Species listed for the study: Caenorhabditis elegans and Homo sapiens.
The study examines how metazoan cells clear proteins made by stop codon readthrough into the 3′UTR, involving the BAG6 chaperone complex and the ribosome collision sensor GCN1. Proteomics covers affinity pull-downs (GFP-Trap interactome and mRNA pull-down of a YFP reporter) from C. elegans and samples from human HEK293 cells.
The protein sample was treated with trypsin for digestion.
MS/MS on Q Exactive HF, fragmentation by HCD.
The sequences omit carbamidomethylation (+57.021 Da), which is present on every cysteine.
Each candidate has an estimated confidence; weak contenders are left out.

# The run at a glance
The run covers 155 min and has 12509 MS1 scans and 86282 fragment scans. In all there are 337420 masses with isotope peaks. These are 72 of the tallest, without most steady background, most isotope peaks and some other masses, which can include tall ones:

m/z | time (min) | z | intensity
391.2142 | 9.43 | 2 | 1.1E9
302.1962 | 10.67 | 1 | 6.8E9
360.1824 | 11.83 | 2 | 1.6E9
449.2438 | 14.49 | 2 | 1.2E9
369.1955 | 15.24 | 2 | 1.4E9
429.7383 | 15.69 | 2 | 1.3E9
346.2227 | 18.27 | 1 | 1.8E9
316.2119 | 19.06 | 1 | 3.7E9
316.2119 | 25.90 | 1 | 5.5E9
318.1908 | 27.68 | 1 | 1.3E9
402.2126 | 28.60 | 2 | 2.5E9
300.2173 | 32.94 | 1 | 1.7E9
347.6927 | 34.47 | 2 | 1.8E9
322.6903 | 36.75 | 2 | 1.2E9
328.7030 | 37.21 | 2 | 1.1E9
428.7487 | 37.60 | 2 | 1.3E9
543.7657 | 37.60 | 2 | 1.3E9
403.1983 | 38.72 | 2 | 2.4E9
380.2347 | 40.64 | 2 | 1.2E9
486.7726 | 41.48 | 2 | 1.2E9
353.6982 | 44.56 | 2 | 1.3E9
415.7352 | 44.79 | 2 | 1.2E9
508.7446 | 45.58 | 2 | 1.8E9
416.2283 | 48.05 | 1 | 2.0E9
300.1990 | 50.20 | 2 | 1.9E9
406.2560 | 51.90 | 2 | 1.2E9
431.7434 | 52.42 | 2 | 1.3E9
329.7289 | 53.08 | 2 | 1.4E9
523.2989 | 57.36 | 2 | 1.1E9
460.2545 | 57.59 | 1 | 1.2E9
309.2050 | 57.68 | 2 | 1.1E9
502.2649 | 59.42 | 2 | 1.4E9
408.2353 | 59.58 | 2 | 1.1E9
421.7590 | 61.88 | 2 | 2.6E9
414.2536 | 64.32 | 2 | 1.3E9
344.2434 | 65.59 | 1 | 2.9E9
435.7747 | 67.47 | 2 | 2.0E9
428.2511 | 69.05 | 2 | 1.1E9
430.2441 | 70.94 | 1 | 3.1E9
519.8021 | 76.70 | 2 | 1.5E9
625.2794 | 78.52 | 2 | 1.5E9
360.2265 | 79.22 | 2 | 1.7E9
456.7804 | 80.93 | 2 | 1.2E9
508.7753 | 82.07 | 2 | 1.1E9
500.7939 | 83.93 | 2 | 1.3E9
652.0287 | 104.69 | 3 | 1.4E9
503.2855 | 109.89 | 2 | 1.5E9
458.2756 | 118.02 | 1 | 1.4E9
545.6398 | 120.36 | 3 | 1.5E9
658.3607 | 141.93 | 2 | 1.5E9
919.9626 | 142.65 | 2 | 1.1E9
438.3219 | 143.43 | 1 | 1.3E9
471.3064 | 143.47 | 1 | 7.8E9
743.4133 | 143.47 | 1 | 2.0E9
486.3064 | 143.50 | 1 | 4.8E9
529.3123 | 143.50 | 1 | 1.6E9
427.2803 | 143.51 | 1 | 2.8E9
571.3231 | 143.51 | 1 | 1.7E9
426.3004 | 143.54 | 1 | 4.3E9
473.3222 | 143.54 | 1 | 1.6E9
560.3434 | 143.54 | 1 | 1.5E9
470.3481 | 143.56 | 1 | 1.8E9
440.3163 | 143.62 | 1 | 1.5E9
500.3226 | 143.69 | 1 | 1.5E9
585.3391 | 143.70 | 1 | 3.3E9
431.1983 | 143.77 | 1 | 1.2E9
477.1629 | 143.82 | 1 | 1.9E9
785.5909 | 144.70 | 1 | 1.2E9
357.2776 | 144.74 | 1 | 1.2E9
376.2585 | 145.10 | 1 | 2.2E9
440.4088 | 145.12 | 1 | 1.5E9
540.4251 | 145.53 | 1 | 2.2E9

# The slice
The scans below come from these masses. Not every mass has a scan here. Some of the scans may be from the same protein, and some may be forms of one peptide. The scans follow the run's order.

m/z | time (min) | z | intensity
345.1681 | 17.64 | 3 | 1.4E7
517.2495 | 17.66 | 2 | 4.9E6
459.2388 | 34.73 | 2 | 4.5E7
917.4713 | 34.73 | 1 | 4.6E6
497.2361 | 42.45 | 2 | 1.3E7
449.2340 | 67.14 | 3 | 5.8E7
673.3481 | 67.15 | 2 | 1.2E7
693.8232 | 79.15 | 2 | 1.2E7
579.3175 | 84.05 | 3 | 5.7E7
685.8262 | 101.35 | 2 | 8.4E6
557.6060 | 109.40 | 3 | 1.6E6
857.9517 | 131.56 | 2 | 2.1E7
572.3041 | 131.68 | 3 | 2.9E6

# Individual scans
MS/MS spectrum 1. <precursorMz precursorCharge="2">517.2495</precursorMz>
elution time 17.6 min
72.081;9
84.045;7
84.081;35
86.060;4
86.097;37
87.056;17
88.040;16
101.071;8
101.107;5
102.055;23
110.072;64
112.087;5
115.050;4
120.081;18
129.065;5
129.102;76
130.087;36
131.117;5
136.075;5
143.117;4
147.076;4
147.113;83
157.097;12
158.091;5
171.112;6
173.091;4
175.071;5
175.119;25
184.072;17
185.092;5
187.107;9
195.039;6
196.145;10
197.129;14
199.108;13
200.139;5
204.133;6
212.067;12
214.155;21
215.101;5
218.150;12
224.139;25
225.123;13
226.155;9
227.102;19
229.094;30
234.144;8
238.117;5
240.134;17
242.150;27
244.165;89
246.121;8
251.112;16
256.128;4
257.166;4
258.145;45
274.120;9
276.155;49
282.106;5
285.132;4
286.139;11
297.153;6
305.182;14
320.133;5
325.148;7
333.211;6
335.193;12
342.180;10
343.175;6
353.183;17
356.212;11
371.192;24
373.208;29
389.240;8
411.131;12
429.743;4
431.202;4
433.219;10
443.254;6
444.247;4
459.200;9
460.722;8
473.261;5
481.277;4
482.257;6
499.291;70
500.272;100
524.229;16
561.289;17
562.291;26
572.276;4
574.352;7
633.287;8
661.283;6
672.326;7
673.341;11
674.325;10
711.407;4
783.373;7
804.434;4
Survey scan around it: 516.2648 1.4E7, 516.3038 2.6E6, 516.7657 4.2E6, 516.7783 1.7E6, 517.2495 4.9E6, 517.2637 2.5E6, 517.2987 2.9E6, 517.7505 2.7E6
Potential peptides:
  [+42.0106]-AHCLHPEK | very high
Assignments: 147.113 (y1), 276.155 (y2), 373.208 (y3), 783.373 (y6), 460.722 (y7 2+), 251.112 (b2), 524.229 (b4), 661.283 (b5), 129.102 (y1-H2O), 130.087 (y1-NH3), 258.145 (y2-H2O), 86.060 (a1), 633.287 (a5), 84.045 (immonium E-H2O), 84.081 (immonium K-NH3), 86.097 (immonium L/I), 101.107 (immonium K), 102.055 (immonium E), 110.072 (immonium H)

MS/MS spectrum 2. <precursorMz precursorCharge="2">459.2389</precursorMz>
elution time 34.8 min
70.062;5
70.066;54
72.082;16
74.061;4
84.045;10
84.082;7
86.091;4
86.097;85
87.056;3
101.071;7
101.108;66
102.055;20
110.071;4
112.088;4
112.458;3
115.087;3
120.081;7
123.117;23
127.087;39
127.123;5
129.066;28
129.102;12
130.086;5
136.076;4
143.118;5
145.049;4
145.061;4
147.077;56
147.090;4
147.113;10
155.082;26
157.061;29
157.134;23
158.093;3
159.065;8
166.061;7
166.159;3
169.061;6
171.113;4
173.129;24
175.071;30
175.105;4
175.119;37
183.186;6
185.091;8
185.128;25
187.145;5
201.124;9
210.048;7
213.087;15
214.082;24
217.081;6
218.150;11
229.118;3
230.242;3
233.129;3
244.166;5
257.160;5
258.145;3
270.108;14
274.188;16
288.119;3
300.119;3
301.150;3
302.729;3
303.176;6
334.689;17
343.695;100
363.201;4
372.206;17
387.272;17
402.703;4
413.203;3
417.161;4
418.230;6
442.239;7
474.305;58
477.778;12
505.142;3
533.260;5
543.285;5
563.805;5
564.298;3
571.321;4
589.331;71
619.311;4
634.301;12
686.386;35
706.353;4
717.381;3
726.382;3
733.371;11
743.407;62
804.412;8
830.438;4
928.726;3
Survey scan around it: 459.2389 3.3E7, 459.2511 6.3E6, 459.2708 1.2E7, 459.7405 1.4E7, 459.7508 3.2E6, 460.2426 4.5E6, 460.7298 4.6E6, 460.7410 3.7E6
Potential peptides:
  SSGPDSIVR | very high
Assignments: 175.119 (y1), 274.188 (y2), 387.272 (y3), 474.305 (y4), 589.331 (y5), 686.386 (y6), 343.695 (y6 2+), 743.407 (y7), 372.206 (y7 2+), 830.438 (y8), 175.071 (b2), 158.093 (y1-NH3), 257.160 (y2-NH3), 571.321 (y5-H2O), 334.689 (y6-H2O 2+), 726.382 (y7-NH3), 363.201 (y7-H2O 2+), 157.061 (b2-H2O), 214.082 (b3-H2O), 147.077 (a2), 127.087 (internal GP-CO), 145.061 (internal SG), 155.082 (internal GP), 173.129 (internal SI-CO), 185.091 (internal PD-CO), 201.124 (internal SI), 213.087 (internal PD), 270.108 (internal GPD), 300.119 (internal PDS), 413.203 (internal PDSI), 70.066 (immonium P), 72.082 (immonium V), 86.097 (immonium L/I), 112.088 (immonium R-NH3)

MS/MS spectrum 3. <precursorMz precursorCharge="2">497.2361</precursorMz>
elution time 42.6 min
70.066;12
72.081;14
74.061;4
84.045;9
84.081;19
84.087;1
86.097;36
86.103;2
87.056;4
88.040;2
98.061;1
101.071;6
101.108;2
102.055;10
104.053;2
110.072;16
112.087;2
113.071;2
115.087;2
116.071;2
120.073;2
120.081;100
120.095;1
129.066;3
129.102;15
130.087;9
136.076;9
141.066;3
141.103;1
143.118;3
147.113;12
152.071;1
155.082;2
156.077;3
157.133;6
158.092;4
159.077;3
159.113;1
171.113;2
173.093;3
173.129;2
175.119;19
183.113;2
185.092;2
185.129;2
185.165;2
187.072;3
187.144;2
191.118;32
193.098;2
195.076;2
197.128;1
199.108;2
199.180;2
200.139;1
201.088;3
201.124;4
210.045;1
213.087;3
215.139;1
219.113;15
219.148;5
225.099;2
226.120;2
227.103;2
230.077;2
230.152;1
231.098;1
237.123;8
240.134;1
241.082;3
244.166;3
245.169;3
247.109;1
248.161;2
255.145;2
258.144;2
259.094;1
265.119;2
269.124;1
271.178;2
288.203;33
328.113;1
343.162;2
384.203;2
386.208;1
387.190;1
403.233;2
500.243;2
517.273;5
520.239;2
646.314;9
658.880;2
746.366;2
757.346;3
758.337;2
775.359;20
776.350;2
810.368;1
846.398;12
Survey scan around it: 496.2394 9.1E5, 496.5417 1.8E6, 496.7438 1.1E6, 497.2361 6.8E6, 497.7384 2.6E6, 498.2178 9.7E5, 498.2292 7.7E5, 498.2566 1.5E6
Potential peptides:
  FAEENDLR | very high
Assignments: 175.119 (y1), 288.203 (y2), 403.233 (y3), 517.273 (y4), 646.314 (y5), 775.359 (y6), 846.398 (y7), 219.113 (b2), 158.092 (y1-NH3), 271.178 (y2-NH3), 386.208 (y3-NH3), 500.243 (y4-NH3), 757.346 (y6-H2O), 758.337 (y6-NH3), 191.118 (a2), 173.093 (internal AE-CO), 201.088 (internal AE), 230.077 (internal ND), 231.098 (internal EE-CO), 241.082 (internal EE-H2O), 259.094 (internal EE), 343.162 (internal NDL), 84.045 (immonium E-H2O), 86.097 (immonium L/I), 87.056 (immonium N), 88.040 (immonium D), 102.055 (immonium E), 112.087 (immonium R-NH3), 120.081 (immonium F)

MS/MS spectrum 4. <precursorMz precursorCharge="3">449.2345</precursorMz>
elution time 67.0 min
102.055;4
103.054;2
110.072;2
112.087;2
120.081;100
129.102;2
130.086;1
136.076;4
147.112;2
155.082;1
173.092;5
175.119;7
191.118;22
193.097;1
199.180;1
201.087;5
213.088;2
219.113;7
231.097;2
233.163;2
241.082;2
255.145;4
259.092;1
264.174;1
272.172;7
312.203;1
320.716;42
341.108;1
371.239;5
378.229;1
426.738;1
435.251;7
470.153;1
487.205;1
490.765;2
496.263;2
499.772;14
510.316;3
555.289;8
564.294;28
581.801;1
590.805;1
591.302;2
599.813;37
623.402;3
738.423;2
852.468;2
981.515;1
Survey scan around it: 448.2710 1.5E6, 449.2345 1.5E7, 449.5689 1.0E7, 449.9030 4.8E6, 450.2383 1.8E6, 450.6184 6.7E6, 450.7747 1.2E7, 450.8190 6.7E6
Potential peptides:
  FAEENDLRVPR | very high
Assignments: 175.119 (y1), 272.172 (y2), 371.239 (y3), 264.174 (y4 2+), 320.716 (y5 2+), 378.229 (y6 2+), 435.251 (y7 2+), 499.772 (y8 2+), 564.294 (y9 2+), 599.813 (y10 2+), 219.113 (b2), 255.145 (y2-NH3), 510.316 (y4-NH3), 623.402 (y5-NH3), 312.203 (y5-NH3 2+), 738.423 (y6-NH3), 852.468 (y7-NH3), 426.738 (y7-NH3 2+), 981.515 (y8-NH3), 490.765 (y8-H2O 2+), 555.289 (y9-H2O 2+), 590.805 (y10-H2O 2+), 591.302 (y10-NH3 2+), 191.118 (a2), 173.092 (internal AE-CO), 201.087 (internal AE), 231.097 (internal EE-CO), 241.082 (internal EE-H2O), 259.092 (internal EE), 102.055 (immonium E), 112.087 (immonium R-NH3), 120.081 (immonium F)

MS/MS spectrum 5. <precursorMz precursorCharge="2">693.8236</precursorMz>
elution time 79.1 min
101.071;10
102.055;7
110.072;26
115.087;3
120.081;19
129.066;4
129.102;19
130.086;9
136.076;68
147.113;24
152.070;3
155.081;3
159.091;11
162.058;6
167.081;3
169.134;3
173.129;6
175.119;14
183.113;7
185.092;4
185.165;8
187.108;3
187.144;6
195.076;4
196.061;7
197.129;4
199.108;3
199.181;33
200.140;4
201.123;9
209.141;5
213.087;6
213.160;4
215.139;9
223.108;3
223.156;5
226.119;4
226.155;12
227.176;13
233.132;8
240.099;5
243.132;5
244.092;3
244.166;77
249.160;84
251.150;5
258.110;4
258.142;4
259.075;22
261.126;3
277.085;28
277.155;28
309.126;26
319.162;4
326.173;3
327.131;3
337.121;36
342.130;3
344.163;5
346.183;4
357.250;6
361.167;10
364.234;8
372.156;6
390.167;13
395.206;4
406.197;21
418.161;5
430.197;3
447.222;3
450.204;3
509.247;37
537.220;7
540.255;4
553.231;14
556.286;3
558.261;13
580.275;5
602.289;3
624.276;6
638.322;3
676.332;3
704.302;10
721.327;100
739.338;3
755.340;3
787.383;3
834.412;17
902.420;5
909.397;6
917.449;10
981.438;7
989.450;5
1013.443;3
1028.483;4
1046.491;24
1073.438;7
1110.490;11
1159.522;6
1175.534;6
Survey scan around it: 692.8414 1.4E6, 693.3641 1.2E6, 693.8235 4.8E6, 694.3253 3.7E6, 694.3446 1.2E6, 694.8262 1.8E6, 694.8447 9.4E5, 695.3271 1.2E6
Potential peptides:
  YIEM[+15.9949]IPDNGRY | very high
Assignments: 395.206 (y3), 509.247 (y4), 624.276 (y5), 721.327 (y6), 361.167 (y6 2+), 834.412 (y7), 981.438 (y8), 1110.490 (y9), 277.155 (b2), 406.197 (b3), 553.231 (b4), 704.302 (y6-NH3), 917.449 (y8-CH4SO), 1046.491 (y9-CH4SO), 249.160 (a2), 326.173 (internal IPD), 327.131 (internal PDN), 372.156 (internal IEM[+15.9949]-H2O), 390.167 (internal IEM[+15.9949]), 540.255 (internal PDNGR), 102.055 (immonium E), 136.076 (immonium Y)

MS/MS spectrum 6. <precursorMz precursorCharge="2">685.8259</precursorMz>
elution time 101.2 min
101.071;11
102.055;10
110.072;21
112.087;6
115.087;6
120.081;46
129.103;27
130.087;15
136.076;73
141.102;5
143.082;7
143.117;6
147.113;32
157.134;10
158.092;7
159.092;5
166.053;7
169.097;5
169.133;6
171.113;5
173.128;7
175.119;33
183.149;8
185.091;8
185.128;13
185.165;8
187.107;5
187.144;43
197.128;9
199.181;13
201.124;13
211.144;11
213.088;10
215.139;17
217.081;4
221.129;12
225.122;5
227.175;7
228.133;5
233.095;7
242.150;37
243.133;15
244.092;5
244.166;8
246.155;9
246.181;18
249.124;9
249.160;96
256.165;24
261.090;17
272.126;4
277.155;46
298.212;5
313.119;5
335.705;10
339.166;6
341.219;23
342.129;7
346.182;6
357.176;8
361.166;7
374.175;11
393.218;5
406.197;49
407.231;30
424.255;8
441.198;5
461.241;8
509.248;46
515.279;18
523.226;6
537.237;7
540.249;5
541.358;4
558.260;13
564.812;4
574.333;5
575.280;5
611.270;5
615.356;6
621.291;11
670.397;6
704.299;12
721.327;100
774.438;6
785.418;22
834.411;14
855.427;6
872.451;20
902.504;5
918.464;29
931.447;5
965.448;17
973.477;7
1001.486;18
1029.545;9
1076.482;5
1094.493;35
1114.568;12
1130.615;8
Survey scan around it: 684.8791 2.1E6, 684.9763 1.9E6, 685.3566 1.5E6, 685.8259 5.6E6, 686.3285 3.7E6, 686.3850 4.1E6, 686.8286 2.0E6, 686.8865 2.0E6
Against scan 5, this peptide measures about 16.00 Da lighter. The peaks in common include scan 5's b2, b3, y4, y6, y6 2+ and y7. Shifted by that mass: scan 5's b4 to 537.237, y8 to 965.448, y9 to 1094.493.
Potential peptides:
  YIEMIPDNGRY | very high
Assignments: 509.248 (y4), 721.327 (y6), 361.166 (y6 2+), 834.411 (y7), 965.448 (y8), 1094.493 (y9), 277.155 (b2), 406.197 (b3), 537.237 (b4), 704.299 (y6-NH3), 1076.482 (y9-H2O), 249.160 (a2), 374.175 (internal IEM), 540.249 (internal PDNGR), 102.055 (immonium E), 112.087 (immonium R-NH3), 136.076 (immonium Y)
Likely co-fragmented peptide: IQDLQTVLGQTR/2 at m/z 686.39, with 175.119 (y1), 242.150 (b2), 357.176 (b3), 574.333 (y5), 902.504 (y8), 1130.615 (y10)

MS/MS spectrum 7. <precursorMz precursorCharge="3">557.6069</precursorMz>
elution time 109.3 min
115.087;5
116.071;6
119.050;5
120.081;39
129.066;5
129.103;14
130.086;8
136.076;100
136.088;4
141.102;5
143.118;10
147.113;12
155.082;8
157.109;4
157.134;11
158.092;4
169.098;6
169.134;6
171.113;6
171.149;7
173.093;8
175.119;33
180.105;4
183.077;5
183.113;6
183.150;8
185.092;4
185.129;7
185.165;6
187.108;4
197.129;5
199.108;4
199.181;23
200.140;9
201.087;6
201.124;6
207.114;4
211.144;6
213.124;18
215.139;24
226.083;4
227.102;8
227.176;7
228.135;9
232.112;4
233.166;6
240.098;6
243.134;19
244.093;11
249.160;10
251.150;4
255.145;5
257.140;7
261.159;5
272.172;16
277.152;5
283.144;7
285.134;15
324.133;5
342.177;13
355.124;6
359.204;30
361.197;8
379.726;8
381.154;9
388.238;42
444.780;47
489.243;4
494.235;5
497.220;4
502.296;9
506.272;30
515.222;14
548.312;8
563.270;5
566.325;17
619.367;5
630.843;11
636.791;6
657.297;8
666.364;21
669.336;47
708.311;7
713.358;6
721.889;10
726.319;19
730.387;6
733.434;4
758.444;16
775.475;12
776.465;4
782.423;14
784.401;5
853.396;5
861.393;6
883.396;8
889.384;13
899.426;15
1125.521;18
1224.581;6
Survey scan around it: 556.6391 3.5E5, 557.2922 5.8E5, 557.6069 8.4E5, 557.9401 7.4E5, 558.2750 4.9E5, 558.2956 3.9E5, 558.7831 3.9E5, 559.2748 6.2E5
Potential peptides:
  HFTEPGGYLYFPSR | high
Assignments: 175.119 (y1), 359.204 (y3), 180.105 (y3 2+), 506.272 (y4), 669.336 (y5), 782.423 (y6), 285.134 (b2), 515.222 (b4), 726.319 (b7), 889.384 (b8), 157.109 (y1-H2O), 158.092 (y1-NH3), 342.177 (y3-NH3), 489.243 (y4-NH3), 497.220 (b4-H2O), 708.311 (b7-H2O), 257.140 (a2), 861.393 (a8), 120.081 (immonium F), 136.076 (immonium Y)

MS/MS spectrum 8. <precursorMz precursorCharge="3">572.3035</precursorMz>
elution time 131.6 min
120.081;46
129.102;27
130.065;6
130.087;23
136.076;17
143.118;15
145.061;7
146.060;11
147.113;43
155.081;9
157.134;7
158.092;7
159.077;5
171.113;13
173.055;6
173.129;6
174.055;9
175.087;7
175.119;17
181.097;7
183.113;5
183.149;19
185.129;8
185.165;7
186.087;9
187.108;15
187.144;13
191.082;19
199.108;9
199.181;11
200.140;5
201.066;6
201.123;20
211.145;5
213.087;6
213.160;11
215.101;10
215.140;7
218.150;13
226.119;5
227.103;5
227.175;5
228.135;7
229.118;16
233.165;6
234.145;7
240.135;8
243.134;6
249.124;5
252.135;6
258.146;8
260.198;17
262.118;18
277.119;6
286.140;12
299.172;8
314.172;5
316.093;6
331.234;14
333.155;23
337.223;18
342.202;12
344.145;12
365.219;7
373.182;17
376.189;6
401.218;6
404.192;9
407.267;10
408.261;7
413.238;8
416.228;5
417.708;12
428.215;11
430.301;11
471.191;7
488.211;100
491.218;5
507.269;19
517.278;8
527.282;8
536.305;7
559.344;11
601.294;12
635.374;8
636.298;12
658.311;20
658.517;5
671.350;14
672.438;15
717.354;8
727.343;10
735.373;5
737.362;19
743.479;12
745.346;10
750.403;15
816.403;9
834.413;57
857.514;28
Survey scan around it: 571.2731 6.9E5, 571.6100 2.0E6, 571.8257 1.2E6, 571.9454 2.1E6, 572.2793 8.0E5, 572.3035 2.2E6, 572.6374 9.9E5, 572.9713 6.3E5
Potential peptides:
  FNAIAPGPIPTEGAFGR | very high
Assignments: 175.119 (y1), 507.269 (y5), 737.362 (y7), 834.413 (y8), 417.708 (y8 2+), 262.118 (b2), 333.155 (b3), 517.278 (b5), 671.350 (b7), 158.092 (y1-NH3), 816.403 (y8-H2O), 750.403 (b8-H2O), 226.119 (internal APG), 252.135 (internal PGP), 299.172 (internal NAI), 365.219 (internal PGPI), 120.081 (immonium F)

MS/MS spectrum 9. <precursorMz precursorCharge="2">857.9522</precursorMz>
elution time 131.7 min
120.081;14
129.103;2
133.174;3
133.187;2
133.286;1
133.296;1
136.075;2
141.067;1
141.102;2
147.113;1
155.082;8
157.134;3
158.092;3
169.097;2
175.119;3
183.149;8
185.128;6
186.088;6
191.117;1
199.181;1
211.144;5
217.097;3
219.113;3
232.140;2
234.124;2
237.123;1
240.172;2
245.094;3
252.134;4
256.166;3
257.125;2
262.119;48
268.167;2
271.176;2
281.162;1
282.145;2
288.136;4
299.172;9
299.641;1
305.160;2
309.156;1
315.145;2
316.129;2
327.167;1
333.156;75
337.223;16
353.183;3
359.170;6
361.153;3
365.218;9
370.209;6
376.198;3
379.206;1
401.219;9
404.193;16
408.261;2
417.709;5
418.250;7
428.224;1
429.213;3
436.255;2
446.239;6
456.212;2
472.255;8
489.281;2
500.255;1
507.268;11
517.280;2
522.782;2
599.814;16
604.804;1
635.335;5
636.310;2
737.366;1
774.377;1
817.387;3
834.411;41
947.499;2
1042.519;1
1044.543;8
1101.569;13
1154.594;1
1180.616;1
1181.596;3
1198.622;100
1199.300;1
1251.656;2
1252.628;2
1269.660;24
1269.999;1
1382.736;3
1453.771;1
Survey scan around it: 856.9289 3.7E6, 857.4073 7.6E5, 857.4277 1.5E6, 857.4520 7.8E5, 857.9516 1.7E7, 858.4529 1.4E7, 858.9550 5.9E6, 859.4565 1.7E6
The same neutral mass as scan 8, in a different charge state and at about the same time. The peaks in common include scan 8's b2, b3, b5, y1, y5, y7, y8 and y8 2+.
Potential peptides:
  FNAIAPGPIPTEGAFGR | very high
Assignments: 175.119 (y1), 232.140 (y2), 379.206 (y3), 507.268 (y5), 636.310 (y6), 737.366 (y7), 834.411 (y8), 417.709 (y8 2+), 947.499 (y9), 1044.543 (y10), 522.782 (y10 2+), 1101.569 (y11), 1198.622 (y12), 599.814 (y12 2+), 1269.660 (y13), 635.335 (y13 2+), 1382.736 (y14), 1453.771 (y15), 262.119 (b2), 333.156 (b3), 446.239 (b4), 517.280 (b5), 158.092 (y1-NH3), 817.387 (y8-NH3), 1180.616 (y12-H2O), 1181.596 (y12-NH3), 1251.656 (y13-H2O), 1252.628 (y13-NH3), 245.094 (b2-NH3), 315.145 (b3-H2O), 316.129 (b3-NH3), 428.224 (b4-H2O), 429.213 (b4-NH3), 500.255 (b5-NH3), 234.124 (a2), 305.160 (a3), 489.281 (a5), 141.102 (internal AP-CO), 155.082 (internal PG), 157.134 (internal AI-CO), 169.097 (internal AP), 183.149 (internal PI-CO), 185.128 (internal AI), 186.088 (internal NA), 191.117 (internal AF-CO), 211.144 (internal PI), 219.113 (internal AF), 252.134 (internal PGP), 256.166 (internal AIA), 268.167 (internal GPI), 299.172 (internal NAI), 365.218 (internal PGPI), 370.209 (internal NAIA), 456.212 (internal PTEGA), 120.081 (immonium F)

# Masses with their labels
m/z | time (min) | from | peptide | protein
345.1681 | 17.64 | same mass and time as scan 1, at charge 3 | [+42.0106]-AHCLHPEK | decr-1.1
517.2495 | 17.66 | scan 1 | [+42.0106]-AHCLHPEK | decr-1.1
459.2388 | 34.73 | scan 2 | SSGPDSIVR | hrpf-1
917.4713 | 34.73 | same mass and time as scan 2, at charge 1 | SSGPDSIVR | hrpf-1
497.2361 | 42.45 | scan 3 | FAEENDLR | hrpf-1
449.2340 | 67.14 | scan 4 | FAEENDLRVPR | hrpf-1
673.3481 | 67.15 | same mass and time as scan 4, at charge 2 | FAEENDLRVPR | hrpf-1
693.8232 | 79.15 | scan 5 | YIEM[+15.9949]IPDNGRY | hrpf-1
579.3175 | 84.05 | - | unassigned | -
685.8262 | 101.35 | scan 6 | YIEMIPDNGRY | hrpf-1
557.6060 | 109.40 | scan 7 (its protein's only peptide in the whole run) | HFTEPGGYLYFPSR | dod-24 (rests on one peptide)
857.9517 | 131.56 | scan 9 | FNAIAPGPIPTEGAFGR | decr-1.1
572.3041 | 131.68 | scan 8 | FNAIAPGPIPTEGAFGR | decr-1.1

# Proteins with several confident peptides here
- Scans 1, 8 and 9: 2 peptides of Uncharacterized oxidoreductase F53C11.3 (decr-1.1, Q93761). These scans cover residues 2-9 and 203-219 of its 313 residues.
- Scans 2, 3, 4, 5 and 6: 4 peptides of RRM domain-containing protein (hrpf-1, Q9BIB7). These scans cover residues 118-126, 206-216 and 539-549 of its 549 residues.